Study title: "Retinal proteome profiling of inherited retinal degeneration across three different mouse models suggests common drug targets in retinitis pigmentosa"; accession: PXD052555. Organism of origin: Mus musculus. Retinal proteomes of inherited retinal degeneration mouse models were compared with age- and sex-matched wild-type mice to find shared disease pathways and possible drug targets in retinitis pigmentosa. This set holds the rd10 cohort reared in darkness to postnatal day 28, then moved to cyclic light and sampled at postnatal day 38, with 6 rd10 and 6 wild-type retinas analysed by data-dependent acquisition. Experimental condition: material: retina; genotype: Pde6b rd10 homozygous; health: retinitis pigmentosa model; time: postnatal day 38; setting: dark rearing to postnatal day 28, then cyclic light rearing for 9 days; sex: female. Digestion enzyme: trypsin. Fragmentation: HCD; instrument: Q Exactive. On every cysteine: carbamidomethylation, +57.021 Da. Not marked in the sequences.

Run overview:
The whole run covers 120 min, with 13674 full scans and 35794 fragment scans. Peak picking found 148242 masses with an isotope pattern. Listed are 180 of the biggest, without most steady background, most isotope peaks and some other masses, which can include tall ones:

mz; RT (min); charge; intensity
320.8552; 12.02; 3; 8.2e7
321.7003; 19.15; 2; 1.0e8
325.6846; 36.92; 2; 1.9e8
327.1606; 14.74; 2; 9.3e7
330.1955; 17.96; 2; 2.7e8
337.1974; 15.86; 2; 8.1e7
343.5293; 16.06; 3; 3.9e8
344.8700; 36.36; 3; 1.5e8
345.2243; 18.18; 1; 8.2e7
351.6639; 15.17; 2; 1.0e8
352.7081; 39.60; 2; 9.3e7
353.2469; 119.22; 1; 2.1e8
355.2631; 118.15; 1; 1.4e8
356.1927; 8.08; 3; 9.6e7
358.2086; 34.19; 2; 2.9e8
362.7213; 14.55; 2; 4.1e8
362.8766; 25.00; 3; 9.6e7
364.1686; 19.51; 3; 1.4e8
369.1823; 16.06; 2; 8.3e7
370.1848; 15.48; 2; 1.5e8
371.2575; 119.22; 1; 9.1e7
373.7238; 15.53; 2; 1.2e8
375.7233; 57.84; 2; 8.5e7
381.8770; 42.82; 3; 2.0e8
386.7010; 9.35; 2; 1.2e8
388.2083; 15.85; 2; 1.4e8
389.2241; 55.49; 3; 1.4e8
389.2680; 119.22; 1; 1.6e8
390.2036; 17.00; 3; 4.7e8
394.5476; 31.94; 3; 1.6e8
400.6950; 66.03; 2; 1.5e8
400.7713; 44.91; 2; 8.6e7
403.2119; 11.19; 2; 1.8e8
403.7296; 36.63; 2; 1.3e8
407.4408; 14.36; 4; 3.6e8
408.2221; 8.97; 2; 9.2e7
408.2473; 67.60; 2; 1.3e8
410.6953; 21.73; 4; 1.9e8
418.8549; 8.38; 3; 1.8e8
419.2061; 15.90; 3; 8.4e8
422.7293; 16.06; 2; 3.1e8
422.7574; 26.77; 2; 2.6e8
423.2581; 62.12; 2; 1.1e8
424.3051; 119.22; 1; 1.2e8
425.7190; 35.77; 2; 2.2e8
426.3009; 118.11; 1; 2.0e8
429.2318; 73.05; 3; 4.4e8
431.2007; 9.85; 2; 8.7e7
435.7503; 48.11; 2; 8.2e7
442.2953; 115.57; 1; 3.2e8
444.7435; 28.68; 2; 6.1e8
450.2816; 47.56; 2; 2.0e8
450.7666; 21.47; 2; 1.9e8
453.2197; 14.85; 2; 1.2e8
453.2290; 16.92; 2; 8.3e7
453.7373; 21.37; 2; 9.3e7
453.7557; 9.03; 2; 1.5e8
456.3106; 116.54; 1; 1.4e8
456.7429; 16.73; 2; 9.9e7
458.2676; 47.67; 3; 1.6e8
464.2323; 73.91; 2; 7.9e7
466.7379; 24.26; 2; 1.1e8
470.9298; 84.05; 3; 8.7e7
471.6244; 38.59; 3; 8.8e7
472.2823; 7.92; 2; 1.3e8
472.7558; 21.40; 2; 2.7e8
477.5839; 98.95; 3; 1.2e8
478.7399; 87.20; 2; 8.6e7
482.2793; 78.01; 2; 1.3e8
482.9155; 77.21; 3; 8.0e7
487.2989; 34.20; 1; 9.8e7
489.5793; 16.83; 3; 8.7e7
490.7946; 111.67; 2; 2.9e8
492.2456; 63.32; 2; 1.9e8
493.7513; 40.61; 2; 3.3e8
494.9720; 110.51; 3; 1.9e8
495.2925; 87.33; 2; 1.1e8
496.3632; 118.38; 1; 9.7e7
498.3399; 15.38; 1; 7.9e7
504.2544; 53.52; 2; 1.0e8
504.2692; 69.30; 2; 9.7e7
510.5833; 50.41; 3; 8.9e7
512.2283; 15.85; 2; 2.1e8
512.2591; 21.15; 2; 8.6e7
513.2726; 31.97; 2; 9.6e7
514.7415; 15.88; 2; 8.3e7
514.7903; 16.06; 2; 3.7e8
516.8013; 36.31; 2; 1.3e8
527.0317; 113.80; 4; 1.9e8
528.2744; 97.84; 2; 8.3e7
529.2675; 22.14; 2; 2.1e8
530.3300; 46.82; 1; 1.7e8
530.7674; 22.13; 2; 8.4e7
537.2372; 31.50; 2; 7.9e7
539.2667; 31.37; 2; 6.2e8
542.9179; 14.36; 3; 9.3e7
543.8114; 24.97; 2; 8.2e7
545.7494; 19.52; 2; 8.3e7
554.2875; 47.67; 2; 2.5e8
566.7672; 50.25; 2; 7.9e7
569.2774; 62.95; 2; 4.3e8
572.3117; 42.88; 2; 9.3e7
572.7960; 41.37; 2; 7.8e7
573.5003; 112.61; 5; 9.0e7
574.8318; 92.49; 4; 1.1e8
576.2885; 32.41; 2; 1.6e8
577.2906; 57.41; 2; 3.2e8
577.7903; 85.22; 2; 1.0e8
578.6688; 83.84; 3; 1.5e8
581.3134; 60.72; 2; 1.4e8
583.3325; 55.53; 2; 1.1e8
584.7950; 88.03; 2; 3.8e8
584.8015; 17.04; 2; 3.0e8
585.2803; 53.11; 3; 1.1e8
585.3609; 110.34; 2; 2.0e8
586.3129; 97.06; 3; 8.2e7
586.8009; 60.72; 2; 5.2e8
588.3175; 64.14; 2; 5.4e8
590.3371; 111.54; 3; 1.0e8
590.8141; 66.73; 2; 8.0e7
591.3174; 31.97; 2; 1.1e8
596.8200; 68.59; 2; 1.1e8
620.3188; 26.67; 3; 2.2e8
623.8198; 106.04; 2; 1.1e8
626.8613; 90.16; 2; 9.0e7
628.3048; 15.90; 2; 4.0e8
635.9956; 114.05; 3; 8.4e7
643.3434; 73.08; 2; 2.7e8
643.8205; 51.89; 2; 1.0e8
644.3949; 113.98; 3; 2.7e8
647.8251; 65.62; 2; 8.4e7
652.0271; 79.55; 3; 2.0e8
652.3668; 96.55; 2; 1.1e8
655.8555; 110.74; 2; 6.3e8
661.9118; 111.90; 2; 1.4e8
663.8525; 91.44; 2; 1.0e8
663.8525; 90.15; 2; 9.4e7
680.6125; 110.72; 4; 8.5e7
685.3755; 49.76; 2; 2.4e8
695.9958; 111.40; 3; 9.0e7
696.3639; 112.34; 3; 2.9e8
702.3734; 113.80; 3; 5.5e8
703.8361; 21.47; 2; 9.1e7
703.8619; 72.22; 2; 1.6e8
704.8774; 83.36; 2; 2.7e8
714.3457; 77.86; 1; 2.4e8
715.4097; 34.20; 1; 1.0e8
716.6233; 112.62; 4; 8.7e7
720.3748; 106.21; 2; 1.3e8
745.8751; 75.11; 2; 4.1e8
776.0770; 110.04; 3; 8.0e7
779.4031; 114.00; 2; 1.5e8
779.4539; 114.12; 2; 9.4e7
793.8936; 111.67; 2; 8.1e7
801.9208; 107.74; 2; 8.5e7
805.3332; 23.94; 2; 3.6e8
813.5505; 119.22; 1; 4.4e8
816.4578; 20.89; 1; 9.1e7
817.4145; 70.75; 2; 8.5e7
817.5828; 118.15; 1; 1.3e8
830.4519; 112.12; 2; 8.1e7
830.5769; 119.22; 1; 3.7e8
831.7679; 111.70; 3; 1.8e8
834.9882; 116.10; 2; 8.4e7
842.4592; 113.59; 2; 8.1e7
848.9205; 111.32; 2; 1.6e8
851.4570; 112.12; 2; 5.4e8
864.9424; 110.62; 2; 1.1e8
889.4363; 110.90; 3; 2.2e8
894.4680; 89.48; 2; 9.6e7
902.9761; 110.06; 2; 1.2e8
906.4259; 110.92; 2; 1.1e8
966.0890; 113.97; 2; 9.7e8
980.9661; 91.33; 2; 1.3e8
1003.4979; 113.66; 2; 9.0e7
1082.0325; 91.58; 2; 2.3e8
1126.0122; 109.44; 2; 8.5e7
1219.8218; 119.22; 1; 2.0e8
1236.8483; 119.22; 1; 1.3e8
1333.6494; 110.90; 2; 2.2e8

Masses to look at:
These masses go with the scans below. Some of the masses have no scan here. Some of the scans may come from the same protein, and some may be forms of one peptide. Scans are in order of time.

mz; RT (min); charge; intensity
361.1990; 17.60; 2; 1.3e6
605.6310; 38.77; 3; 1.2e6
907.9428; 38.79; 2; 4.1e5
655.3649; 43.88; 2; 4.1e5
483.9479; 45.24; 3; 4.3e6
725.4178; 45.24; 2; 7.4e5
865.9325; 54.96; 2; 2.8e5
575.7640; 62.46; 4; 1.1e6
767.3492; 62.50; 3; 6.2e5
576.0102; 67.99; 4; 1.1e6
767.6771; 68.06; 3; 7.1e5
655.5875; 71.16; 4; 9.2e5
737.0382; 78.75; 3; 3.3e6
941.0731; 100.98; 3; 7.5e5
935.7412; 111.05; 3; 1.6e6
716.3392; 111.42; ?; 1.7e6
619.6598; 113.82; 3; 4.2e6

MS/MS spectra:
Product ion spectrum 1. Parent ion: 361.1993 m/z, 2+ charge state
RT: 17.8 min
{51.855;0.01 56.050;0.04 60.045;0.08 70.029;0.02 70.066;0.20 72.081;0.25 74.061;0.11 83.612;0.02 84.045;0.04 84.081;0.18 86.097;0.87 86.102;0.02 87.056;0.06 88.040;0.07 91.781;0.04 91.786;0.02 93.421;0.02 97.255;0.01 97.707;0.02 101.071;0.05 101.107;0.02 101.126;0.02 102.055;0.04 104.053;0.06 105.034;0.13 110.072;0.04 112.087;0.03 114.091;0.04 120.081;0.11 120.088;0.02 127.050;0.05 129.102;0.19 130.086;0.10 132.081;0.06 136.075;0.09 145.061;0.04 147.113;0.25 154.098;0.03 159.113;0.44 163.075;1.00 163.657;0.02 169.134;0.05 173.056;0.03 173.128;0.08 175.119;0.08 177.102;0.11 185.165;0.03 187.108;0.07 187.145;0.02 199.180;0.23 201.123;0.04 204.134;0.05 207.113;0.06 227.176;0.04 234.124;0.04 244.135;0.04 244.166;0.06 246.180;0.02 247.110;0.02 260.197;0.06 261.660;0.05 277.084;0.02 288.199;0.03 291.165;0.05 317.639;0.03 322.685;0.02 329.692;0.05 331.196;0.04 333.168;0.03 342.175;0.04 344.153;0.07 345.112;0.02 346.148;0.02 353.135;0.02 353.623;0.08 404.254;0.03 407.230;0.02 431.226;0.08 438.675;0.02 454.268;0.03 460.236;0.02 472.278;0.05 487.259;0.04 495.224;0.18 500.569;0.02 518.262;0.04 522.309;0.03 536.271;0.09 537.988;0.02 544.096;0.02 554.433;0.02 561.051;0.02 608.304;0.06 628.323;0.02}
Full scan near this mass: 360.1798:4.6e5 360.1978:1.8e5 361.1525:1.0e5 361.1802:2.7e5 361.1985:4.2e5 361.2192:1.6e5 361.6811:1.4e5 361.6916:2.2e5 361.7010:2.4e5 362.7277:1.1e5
Identified fragments: 86.10 -> imm. L/I, 147.11 -> y1, 199.18 -> a2, 129.10 -> y1-H2O, 495.22 -> y5, 84.08 -> imm. K-NH3, 130.09 -> y1-NH3, 431.23 -> b4, 60.05 -> imm. S, 187.11 -> y2-NH3, 608.30 -> y6, 104.05 -> imm. M, 291.17 -> y3, 204.13 -> y2, 227.18 -> b2, 518.26 -> b5, 454.27 -> b5-CH4SO, 101.11 -> imm. K
Candidate: LLGM(+15.99)SGK
Estimated probability: 99%
Next best: none

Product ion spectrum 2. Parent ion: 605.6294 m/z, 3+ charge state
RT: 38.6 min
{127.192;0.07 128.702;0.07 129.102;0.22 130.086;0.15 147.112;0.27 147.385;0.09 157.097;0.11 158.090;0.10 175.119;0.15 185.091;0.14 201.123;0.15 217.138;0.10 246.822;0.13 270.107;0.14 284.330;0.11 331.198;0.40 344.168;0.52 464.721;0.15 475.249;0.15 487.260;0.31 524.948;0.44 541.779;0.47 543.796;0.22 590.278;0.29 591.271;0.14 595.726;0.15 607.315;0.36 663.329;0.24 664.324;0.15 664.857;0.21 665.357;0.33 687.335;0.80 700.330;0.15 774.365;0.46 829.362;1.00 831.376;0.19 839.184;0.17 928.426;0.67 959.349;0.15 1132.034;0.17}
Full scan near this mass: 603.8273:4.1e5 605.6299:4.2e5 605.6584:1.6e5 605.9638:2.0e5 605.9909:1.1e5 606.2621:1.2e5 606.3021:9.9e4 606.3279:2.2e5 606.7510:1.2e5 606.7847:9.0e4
Identified fragments: 829.36 -> b7, 687.34 -> y7, 928.43 -> b8, 344.17 -> y7²⁺, 774.37 -> y8, 331.20 -> y3, 590.28 -> y6, 147.11 -> y1, 129.10 -> y1-H2O, 664.32 -> y13-H2O²⁺, 464.72 -> b8²⁺, 201.12 -> int. LS, 700.33 -> b6, 475.25 -> y5, 130.09 -> y1-NH3, 270.11 -> int. PDG, 185.09 -> b2, 157.10 -> a2
Candidate: SPERTEEVLSPDGSPSK
Estimated probability: 99%
Next best: none

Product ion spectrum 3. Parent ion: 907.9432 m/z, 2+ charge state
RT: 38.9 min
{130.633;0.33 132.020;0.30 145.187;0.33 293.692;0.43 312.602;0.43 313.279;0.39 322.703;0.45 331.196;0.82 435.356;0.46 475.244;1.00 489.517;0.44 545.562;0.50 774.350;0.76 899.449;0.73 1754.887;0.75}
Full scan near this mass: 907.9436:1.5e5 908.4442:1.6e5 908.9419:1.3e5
The same neutral mass as scan 2, at another charge and at about the same time. Shared peaks include that scan's y3, y5 and y8.
Identified fragments: 475.24 -> y5, 331.20 -> y3, 774.35 -> y8
Candidate: SPERTEEVLSPDGSPSK
Estimated probability: 60%
Next best: none

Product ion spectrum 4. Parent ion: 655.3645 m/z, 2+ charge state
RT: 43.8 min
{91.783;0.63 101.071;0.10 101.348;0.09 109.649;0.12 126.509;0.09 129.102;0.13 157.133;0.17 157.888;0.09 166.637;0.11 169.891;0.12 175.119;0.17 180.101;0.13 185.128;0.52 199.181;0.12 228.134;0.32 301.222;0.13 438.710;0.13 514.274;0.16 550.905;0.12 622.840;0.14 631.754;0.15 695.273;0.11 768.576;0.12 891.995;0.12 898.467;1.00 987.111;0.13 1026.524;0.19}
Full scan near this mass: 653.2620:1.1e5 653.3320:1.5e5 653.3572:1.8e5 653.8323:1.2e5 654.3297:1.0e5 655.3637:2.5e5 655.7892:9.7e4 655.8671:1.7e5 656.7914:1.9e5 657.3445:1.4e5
Identified fragments: 898.47 -> y9, 185.13 -> b2, 228.13 -> int. VQ, 1026.52 -> y10, 175.12 -> y1, 157.13 -> a2, 514.27 -> y5, 101.07 -> imm. Q
Candidate: IAVQP(+15.99)GTLGPQGR
Estimated probability: 35%
Next best: none

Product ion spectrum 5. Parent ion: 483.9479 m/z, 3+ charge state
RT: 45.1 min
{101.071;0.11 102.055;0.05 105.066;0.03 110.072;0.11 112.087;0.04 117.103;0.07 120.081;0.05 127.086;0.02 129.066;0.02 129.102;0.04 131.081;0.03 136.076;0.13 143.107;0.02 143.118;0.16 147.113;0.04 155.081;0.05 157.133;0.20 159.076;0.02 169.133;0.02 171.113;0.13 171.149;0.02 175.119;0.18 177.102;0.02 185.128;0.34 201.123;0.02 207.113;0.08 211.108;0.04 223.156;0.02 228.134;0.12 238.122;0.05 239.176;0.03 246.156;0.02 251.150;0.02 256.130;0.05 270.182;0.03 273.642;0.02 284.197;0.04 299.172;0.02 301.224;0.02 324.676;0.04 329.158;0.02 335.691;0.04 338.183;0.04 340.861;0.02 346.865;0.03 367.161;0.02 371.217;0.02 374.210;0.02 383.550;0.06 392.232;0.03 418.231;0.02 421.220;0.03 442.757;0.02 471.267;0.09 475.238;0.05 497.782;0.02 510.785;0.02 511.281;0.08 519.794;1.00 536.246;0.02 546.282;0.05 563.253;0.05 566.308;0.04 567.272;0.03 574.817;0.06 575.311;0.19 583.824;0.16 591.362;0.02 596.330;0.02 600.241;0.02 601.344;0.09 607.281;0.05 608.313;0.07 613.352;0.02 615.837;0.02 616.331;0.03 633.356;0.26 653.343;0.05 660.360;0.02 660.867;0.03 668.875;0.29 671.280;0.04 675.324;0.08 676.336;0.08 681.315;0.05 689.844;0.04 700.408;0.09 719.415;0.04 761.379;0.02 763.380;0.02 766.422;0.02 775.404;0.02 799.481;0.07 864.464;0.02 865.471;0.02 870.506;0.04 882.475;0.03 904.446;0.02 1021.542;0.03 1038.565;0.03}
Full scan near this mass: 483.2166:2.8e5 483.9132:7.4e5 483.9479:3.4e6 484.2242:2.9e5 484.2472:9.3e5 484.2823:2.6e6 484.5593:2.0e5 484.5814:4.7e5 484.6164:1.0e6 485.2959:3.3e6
Identified fragments: 519.79 -> y10²⁺, 185.13 -> b2, 668.88 -> y13²⁺, 633.36 -> y12²⁺, 157.13 -> a2, 575.31 -> y11-NH3²⁺, 175.12 -> y1, 143.12 -> int. AV-CO, 583.82 -> y11²⁺, 171.11 -> int. AV, 228.13 -> int. VQ, 101.07 -> imm. Q, 471.27 -> y9²⁺, 511.28 -> y10-NH3²⁺, 574.82 -> y11-H2O²⁺, 653.34 -> y6-NH3, 256.13 -> int. PGT, 155.08 -> int. PG, 112.09 -> imm. R-NH3, 284.20 -> b3, 335.69 -> y6²⁺, 392.23 -> y7²⁺, 660.87 -> y13-NH3²⁺ iso1, 131.08 -> int. GT-CO, 613.35 -> y5, 660.36 -> y13-NH3²⁺, 510.79 -> y10-H2O²⁺, 596.33 -> y5-NH3, 127.09 -> int. PG-CO, 442.76 -> y8²⁺, 371.22 -> y3-NH3, 299.17 -> int. AVQ, 159.08 -> int. GT
Candidate: IAVQPGTLGPQGRR
Estimated probability: 99%
Next best: none
Likely interfering peptide: AYGRDIVEAHYR/3 at m/z 483.91, with 338.18 -> y2, 475.24 -> y3, 546.28 -> y4, 563.25 -> b5, 675.32 -> y5, 775.40 -> b7, 904.45 -> b8

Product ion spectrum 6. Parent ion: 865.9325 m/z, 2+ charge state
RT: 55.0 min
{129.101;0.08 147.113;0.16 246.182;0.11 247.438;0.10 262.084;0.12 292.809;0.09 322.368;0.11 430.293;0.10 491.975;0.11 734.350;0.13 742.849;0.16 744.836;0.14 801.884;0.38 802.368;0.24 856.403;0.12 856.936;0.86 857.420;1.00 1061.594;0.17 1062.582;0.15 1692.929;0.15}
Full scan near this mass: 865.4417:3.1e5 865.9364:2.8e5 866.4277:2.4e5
Identified fragments: -
Candidate: no peptide assigned

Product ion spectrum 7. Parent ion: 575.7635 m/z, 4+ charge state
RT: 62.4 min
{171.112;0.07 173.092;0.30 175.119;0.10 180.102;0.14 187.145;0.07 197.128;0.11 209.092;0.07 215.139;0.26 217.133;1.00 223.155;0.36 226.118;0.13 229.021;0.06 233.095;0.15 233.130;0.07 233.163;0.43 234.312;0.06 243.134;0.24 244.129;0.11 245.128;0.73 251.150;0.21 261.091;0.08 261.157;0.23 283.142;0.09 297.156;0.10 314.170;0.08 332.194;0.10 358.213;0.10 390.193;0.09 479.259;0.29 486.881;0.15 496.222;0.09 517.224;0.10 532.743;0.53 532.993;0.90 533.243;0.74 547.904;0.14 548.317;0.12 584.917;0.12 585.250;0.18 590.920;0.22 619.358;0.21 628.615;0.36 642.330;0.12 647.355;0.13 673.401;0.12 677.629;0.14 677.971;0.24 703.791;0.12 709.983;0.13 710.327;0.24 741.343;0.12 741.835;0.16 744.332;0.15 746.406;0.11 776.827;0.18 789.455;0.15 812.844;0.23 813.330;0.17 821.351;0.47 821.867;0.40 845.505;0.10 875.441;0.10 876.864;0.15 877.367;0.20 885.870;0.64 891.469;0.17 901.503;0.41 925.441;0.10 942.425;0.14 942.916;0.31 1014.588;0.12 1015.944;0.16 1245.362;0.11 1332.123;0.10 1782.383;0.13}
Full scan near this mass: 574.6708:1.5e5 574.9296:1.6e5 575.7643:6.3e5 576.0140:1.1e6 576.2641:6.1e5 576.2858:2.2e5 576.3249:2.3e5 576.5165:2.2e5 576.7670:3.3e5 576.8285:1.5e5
Identified fragments: 532.99 -> y18⁴⁺ iso1, 533.24 -> y18⁴⁺ iso2, 885.87 -> y15²⁺, 532.74 -> y18⁴⁺, 821.35 -> y14²⁺, 628.62 -> y16³⁺, 173.09 -> b2, 479.26 -> y4, 812.84 -> y14-NH3²⁺, 261.16 -> y2, 590.92 -> y15³⁺, 877.37 -> y15-NH3²⁺, 1015.94 -> y17²⁺, 876.86 -> y15-H2O²⁺, 942.43 -> y16²⁺, 677.63 -> y17³⁺, 547.90 -> y14³⁺, 709.98 -> y18³⁺, 642.33 -> y5, 741.34 -> y13²⁺, 244.13 -> y2-NH3, 332.19 -> y3, 358.21 -> int. PFI, 496.22 -> int. YFAN, 390.19 -> y6²⁺
Candidate: ATPFIECNGGRGTCHYFANK
Estimated probability: 99%
Next best: none

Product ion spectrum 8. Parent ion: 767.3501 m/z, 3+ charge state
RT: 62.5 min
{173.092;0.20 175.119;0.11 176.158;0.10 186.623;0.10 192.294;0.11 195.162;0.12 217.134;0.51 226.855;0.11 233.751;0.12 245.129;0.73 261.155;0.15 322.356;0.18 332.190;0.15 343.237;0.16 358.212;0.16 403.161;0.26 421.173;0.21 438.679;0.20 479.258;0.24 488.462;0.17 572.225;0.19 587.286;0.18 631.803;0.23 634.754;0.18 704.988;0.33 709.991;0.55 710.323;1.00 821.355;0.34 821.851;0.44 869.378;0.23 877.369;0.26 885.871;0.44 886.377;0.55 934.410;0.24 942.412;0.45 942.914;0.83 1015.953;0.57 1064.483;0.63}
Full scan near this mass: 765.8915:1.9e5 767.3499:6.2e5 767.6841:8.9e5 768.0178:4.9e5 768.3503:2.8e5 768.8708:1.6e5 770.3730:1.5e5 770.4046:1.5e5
Same neutral mass as scan 7, at another charge and at about the same time. Shared peaks include that scan's b2, y2, y3, y4, y14²⁺, y15²⁺, y16²⁺ and y17²⁺.
Identified fragments: 942.91 -> y16²⁺ iso1, 1064.48 -> y18²⁺, 1015.95 -> y17²⁺, 886.38 -> y15²⁺ iso1, 942.41 -> y16²⁺, 885.87 -> y15²⁺, 821.85 -> y14²⁺ iso1, 821.36 -> y14²⁺, 877.37 -> y15-NH3²⁺, 403.16 -> int. IEC, 479.26 -> y4, 173.09 -> b2, 358.21 -> int. PFI, 332.19 -> y3, 261.16 -> y2
Candidate: ATPFIECNGGRGTCHYFANK
Estimated probability: 90%
Next best: none

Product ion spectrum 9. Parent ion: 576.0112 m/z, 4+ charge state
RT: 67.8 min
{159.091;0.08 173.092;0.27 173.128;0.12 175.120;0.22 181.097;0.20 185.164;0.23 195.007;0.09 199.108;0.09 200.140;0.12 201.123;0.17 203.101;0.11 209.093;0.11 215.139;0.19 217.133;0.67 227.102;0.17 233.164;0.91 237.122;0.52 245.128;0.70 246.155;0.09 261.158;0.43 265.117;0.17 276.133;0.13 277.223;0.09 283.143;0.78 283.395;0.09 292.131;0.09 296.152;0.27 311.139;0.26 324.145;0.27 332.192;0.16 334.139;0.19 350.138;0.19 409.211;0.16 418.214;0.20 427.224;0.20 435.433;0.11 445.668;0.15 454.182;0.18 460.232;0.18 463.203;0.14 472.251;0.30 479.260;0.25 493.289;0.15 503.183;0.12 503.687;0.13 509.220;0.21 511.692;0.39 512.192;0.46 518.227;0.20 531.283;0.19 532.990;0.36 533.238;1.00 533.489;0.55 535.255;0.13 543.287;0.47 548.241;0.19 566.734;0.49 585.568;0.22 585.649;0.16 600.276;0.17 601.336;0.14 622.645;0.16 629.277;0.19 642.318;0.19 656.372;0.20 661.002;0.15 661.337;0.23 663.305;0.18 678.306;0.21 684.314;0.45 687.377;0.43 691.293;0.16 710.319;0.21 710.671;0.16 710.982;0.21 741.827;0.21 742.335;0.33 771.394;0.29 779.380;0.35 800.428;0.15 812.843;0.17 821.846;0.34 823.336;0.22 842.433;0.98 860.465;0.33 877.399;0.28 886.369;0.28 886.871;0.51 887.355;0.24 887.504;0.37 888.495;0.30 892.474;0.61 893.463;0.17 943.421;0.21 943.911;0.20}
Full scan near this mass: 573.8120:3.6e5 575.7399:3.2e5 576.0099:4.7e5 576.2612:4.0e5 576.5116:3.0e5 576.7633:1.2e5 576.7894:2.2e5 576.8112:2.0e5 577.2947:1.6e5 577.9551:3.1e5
Relative to scan 8, the neutral mass is about 0.99 Da heavier. The peaks in common include scan 8's b2, y2, y3 and y4. Moved by the same mass, divided by the ion's charge: that scan's y14²⁺ to 821.85, y15²⁺ to 886.37.
Identified fragments: 886.87 -> y15²⁺ iso1, 684.31 -> y12²⁺, 261.16 -> y2, 532.99 -> y18⁴⁺, 779.38 -> y6, 821.85 -> y14²⁺, 742.34 -> y13²⁺ iso1, 886.37 -> y15²⁺, 173.09 -> b2, 479.26 -> y4, 710.32 -> y18³⁺, 741.83 -> y13²⁺, 642.32 -> y5, 548.24 -> y14³⁺, 812.84 -> y14-H2O²⁺, 332.19 -> y3
Candidate: ATPFIECN(+0.98)GGRGTCHYFANK
Estimated probability: 90%
Next best: none

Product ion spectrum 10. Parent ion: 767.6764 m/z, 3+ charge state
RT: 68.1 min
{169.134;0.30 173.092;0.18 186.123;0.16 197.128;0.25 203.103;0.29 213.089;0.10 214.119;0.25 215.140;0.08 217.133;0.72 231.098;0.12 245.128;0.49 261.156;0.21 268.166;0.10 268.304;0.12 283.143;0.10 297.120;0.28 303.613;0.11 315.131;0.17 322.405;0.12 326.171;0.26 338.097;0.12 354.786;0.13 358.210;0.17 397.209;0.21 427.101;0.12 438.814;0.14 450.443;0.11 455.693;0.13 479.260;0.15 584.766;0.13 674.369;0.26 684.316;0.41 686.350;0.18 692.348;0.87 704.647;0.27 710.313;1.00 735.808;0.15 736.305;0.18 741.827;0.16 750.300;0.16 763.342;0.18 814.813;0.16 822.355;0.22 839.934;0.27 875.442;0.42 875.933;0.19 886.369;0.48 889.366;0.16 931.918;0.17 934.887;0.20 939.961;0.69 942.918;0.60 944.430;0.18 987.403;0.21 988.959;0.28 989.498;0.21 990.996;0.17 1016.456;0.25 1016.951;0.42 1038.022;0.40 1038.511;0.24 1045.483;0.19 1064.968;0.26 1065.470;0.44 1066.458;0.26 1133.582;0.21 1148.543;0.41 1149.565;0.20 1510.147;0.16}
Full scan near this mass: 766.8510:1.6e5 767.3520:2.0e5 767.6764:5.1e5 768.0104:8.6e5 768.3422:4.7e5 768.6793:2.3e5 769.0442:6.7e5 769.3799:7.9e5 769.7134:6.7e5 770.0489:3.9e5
The same neutral mass as scan 9, at another charge and at about the same time. The peaks in common include scan 9's b2, y2, y4, y12²⁺, y13²⁺, y15²⁺ and y18³⁺.
Identified fragments: 710.31 -> y18³⁺, 942.92 -> y16²⁺, 886.37 -> y15²⁺, 1065.47 -> y18²⁺ iso1, 1016.95 -> y17²⁺ iso1, 684.32 -> y12²⁺, 1064.97 -> y18²⁺, 1016.46 -> y17²⁺, 261.16 -> y2, 173.09 -> b2, 741.83 -> y13²⁺, 479.26 -> y4
Candidate: ATPFIECN(+0.98)GGRGTCHYFANK
Estimated probability: 90%
Next best: none

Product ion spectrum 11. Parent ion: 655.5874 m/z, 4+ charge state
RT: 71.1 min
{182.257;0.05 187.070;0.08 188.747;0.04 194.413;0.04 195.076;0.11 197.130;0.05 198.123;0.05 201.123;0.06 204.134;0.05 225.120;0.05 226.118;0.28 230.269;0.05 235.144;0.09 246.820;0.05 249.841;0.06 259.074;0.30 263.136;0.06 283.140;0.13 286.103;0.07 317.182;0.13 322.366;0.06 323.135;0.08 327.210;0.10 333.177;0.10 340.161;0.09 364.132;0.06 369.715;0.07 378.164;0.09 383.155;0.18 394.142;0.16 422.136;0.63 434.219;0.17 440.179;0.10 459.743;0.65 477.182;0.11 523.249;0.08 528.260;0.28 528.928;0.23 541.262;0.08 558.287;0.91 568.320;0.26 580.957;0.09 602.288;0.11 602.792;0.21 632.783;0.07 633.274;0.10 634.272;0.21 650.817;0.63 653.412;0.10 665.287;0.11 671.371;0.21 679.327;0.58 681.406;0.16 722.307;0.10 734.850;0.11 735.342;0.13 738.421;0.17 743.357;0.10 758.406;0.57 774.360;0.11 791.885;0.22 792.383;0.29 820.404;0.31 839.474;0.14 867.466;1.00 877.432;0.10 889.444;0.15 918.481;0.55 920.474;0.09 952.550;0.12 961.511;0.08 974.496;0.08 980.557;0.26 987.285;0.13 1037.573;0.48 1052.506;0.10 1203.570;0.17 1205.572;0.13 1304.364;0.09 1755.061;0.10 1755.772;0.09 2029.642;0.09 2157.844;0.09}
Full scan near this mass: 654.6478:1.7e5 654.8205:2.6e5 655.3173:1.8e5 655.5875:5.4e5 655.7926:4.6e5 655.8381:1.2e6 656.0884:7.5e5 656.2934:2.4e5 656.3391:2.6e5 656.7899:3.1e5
Identified fragments: 867.47 -> b9, 459.74 -> y9²⁺, 650.82 -> y13²⁺, 679.33 -> y14²⁺, 918.48 -> y9, 1037.57 -> b11, 820.40 -> y17²⁺, 792.38 -> y16²⁺ iso1, 226.12 -> int. PQ, 528.26 -> y16³⁺, 568.32 -> b6, 980.56 -> b10, 791.89 -> y16²⁺, 383.16 -> int. PP(+15.99)GD, 738.42 -> b8, 434.22 -> y13³⁺, 1203.57 -> y12, 681.41 -> b7, 839.47 -> a9, 317.18 -> y3, 283.14 -> int. GPQ, 952.55 -> a10, 734.85 -> y15-NH3²⁺, 602.29 -> y12²⁺, 743.36 -> y15²⁺, 327.21 -> b3, 653.41 -> a7, 340.16 -> int. GPQG, 187.07 -> int. GE, 541.26 -> int. P(+15.99)GALGE, 286.10 -> int. P(+15.99)GD, 369.72 -> b8²⁺, 204.13 -> y2, 198.12 -> int. PQ-CO
Candidate: RGLP(+15.99)GALGEIGPQGPP(+15.99)GDP(+15.99)GFRGAP(+15.99)GK
Estimated probability: 70%
Next best: none

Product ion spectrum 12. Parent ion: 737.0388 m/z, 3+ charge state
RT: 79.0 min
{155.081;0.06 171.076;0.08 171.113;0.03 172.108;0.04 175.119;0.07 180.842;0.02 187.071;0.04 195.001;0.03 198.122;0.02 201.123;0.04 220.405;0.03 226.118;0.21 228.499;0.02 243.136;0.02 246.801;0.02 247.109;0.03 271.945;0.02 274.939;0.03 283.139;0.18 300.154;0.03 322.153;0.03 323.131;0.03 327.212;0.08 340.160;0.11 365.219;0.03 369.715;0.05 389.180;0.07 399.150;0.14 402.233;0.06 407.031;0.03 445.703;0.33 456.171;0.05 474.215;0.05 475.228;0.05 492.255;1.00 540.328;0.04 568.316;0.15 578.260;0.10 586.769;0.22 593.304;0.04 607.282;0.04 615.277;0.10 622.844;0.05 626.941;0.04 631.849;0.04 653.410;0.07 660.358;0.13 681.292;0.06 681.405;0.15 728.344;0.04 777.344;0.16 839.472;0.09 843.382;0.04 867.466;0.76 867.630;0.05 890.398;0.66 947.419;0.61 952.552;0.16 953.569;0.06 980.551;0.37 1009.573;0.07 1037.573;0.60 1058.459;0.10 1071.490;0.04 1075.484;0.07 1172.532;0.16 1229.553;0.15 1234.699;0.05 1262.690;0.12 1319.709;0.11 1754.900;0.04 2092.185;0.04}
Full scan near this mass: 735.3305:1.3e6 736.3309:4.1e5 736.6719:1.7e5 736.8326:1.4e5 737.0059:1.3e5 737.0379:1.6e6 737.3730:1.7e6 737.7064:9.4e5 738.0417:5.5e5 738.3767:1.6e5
Identified fragments: 492.26 -> y4, 867.47 -> b9, 890.40 -> y8, 947.42 -> y9, 1037.57 -> b11, 980.55 -> b10, 445.70 -> y8²⁺, 586.77 -> y11²⁺, 226.12 -> int. PQ, 283.14 -> int. GPQ, 1172.53 -> y11, 777.34 -> y7, 952.55 -> a10, 681.41 -> b7, 568.32 -> b6, 1229.55 -> y12, 399.15 -> int. P(+15.99)P(+15.99)GD, 660.36 -> b14²⁺, 1262.69 -> b13, 1319.71 -> b14, 340.16 -> int. GPQG, 615.28 -> y12²⁺, 578.26 -> y11-NH3²⁺, 1058.46 -> y10-NH3, 839.47 -> a9, 327.21 -> b3, 171.08 -> int. P(+15.99)G, 175.12 -> y1, 1009.57 -> a11, 653.41 -> a7, 389.18 -> y7²⁺, 1075.48 -> y10, 155.08 -> int. GP, 474.22 -> y9²⁺, 475.23 -> y4-NH3, 622.84 -> b13-H2O²⁺, 369.72 -> b8²⁺, 456.17 -> int. P(+15.99)GDP(+15.99)G, 187.07 -> int. GE, 540.33 -> a6, 631.85 -> b13²⁺, 607.28 -> y5, 300.15 -> int. LGE, 171.11 -> int. GL, 198.12 -> int. PQ-CO
Candidate: RGLP(+15.99)GALGEIGPQGP(+15.99)P(+15.99)GDP(+15.99)GFR
Estimated probability: 70%
Next best: none

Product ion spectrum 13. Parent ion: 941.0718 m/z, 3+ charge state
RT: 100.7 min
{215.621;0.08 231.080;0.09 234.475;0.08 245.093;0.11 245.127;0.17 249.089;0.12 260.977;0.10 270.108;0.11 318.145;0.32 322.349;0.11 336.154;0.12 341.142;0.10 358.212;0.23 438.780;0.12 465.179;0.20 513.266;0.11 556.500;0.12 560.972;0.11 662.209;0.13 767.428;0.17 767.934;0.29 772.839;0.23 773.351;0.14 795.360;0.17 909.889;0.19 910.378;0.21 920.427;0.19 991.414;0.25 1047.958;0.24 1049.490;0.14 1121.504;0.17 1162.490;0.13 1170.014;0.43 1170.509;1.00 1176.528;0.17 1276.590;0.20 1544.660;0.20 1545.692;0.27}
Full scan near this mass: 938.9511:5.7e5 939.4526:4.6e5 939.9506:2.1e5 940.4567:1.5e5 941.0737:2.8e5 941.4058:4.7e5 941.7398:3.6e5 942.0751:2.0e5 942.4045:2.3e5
Identified fragments: 1170.51 -> y19²⁺ iso1, 1170.01 -> y19²⁺, 318.15 -> b3-H2O, 991.41 -> y16²⁺, 1047.96 -> y17²⁺, 358.21 -> int. PFL, 772.84 -> y13²⁺, 1544.66 -> y13, 465.18 -> b4-H2O, 909.89 -> y15²⁺, 1121.50 -> y18²⁺, 1176.53 -> y9, 336.15 -> b3, 270.11 -> int. PGD
Candidate: FSTM(+15.99)PFLYCNPGDVCYYASRNDK
Estimated probability: 90%
Next best: none

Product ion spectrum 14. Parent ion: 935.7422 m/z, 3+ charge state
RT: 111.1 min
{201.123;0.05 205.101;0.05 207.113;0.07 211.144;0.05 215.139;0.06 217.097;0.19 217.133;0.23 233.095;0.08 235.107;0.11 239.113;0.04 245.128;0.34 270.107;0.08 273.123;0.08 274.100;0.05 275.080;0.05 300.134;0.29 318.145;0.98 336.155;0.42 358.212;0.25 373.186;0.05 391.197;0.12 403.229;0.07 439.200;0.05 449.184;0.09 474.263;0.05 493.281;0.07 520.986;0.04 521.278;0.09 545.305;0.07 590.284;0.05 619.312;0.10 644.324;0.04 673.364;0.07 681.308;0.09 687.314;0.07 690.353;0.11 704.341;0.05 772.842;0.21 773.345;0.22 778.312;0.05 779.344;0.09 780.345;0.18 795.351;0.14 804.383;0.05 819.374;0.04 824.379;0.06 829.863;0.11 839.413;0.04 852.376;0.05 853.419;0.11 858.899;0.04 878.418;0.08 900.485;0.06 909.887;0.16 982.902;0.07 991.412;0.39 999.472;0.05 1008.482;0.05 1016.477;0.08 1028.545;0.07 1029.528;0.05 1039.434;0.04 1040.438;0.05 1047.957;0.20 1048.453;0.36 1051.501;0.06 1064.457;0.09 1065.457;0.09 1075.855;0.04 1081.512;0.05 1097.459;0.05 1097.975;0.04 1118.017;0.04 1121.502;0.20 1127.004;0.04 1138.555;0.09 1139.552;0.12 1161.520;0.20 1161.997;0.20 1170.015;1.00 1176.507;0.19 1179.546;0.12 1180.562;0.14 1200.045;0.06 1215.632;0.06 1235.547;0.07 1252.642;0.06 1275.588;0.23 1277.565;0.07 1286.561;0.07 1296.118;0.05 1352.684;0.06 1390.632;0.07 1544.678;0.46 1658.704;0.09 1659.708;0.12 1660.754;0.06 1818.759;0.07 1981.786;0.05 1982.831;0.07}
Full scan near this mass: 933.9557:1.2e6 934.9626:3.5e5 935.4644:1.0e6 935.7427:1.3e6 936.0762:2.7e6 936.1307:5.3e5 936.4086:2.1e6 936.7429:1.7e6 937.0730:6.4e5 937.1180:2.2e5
Relative to scan 13, the neutral mass is about 15.99 Da lighter. Recurring here: that scan's y9, y13, y13²⁺, y15²⁺, y16²⁺, y17²⁺, y18²⁺ and y19²⁺.
Identified fragments: 1170.02 -> y19²⁺, 318.15 -> b3-H2O, 1544.68 -> y13, 336.16 -> b3, 991.41 -> y16²⁺, 1048.45 -> y17²⁺ iso1, 245.13 -> int. PF, 358.21 -> int. PFL, 217.13 -> int. PF-CO, 1275.59 -> y10, 773.35 -> y13²⁺ iso1, 772.84 -> y13²⁺, 1047.96 -> y17²⁺, 1161.52 -> y19-NH3²⁺, 1121.50 -> y18²⁺, 1176.51 -> y9, 217.10 -> b2-H2O, 909.89 -> y15²⁺, 795.35 -> int. PFLYCN, 1659.71 -> y14 iso1, 853.42 -> y7, 829.86 -> y14²⁺, 690.35 -> y6, 235.11 -> b2, 619.31 -> y5, 1658.70 -> y14, 521.28 -> int. PFLY, 449.18 -> b4-H2O, 681.31 -> int. PFLYC, 233.10 -> int. TM, 270.11 -> int. PGD, 1016.48 -> y8, 207.11 -> a2, 982.90 -> y16-NH3²⁺, 1235.55 -> y20²⁺, 1818.76 -> y15, 1277.57 -> y21-NH3²⁺, 1390.63 -> y11, 205.10 -> int. TM-CO, 999.47 -> y8-NH3, 1981.79 -> y16, 275.08 -> int. CN, 1039.43 -> y17-NH3²⁺
Candidate: FSTMPFLYCNPGDVCYYASRNDK
Estimated probability: 99%
Next best: none

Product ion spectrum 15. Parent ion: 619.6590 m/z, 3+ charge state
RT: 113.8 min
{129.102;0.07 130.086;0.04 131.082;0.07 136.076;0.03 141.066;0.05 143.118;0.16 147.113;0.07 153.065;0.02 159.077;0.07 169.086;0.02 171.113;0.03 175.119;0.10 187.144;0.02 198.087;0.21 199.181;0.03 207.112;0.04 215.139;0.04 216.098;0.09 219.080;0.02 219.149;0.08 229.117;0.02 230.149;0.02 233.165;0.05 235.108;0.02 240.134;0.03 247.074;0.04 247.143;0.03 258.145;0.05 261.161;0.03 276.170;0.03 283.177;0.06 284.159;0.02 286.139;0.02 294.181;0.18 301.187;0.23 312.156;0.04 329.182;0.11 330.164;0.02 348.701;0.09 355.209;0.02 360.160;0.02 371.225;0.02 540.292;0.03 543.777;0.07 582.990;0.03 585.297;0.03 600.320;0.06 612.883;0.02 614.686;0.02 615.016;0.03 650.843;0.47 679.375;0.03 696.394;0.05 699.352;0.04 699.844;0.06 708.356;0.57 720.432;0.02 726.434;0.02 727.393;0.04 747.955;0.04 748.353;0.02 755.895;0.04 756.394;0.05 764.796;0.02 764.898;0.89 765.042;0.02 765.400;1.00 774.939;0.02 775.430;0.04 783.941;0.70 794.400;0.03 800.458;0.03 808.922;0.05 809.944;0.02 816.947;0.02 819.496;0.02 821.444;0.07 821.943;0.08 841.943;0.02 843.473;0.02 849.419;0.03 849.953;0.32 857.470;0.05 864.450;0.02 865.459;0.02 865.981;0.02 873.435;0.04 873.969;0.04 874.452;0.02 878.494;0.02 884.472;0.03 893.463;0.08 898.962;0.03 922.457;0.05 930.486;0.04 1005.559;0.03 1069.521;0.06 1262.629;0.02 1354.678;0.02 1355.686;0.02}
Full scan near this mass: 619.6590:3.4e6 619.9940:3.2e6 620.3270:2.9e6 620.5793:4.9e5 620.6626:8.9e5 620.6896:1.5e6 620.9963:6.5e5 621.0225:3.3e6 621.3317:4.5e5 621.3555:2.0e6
Identified fragments: 765.40 -> y12²⁺ iso1, 764.90 -> y12²⁺, 708.36 -> y11²⁺, 650.84 -> y10²⁺, 849.95 -> y14²⁺, 301.19 -> a4, 198.09 -> b3-H2O, 143.12 -> int. GI-CO, 329.18 -> b4, 175.12 -> y1, 348.70 -> y5²⁺, 216.10 -> b3, 821.94 -> y13²⁺ iso1, 893.46 -> y15²⁺, 159.08 -> b2, 543.78 -> y8²⁺, 131.08 -> a2, 821.44 -> y13²⁺, 600.32 -> y9²⁺, 1069.52 -> y8-NH3, 699.84 -> y11-NH3²⁺, 922.46 -> y7-NH3, 141.07 -> b2-H2O, 696.39 -> y5, 258.15 -> int. SGI, 233.17 -> int. LF-CO, 756.39 -> y12-H2O²⁺ iso1, 215.14 -> int. TL, 699.35 -> y11-H2O²⁺, 312.16 -> int. IDT-H2O, 755.90 -> y12-H2O²⁺, 540.29 -> y4, 171.11 -> int. GI, 794.40 -> y6-NH3, 261.16 -> int. LF, 240.13 -> int. SGI-H2O, 187.14 -> int. TL-CO, 229.12 -> int. ID, 330.16 -> int. IDT
Candidate: ASGIIDTLFQDRFFAR
Estimated probability: 99%
Next best: none

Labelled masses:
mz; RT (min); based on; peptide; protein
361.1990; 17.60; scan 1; LLGM(+15.99)SGK; Npm1
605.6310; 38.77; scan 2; SPERTEEVLSPDGSPSK; Add3
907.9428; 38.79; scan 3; SPERTEEVLSPDGSPSK (uncertain); Add3, if the peptide is right
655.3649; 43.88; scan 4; IAVQP(+15.99)GTLGPQGR (only a guess); Col4a2, if the peptide is right
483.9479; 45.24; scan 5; IAVQPGTLGPQGRR; Col4a2
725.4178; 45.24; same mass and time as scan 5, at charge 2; IAVQPGTLGPQGRR; Col4a2
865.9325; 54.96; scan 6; no label; -
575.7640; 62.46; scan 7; ATPFIECNGGRGTCHYFANK; Col4a2
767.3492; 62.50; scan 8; ATPFIECNGGRGTCHYFANK; Col4a2
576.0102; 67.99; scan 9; ATPFIECN(+0.98)GGRGTCHYFANK; Col4a2
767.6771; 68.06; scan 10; ATPFIECN(+0.98)GGRGTCHYFANK; Col4a2
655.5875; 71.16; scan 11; RGLP(+15.99)GALGEIGPQGPP(+15.99)GDP(+15.99)GFRGAP(+15.99)GK (uncertain); Col4a2, if the peptide is right
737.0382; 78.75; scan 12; RGLP(+15.99)GALGEIGPQGP(+15.99)P(+15.99)GDP(+15.99)GFR (uncertain); Col4a2, if the peptide is right
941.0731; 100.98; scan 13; FSTM(+15.99)PFLYCNPGDVCYYASRNDK; Col4a2
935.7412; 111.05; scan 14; FSTMPFLYCNPGDVCYYASRNDK; Col4a2
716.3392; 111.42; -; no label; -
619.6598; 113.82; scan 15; ASGIIDTLFQDRFFAR; Clu

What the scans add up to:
- Scans 5, 7, 8, 9, 10, 13 and 14: 3 peptides of Collagen alpha-2(IV) chain (Col4a2, P08122). These scans cover residues 1392-1405, 1536-1558 and 1647-1666 of its 1707 residues. Scans 4, 11 and 12 may belong here too.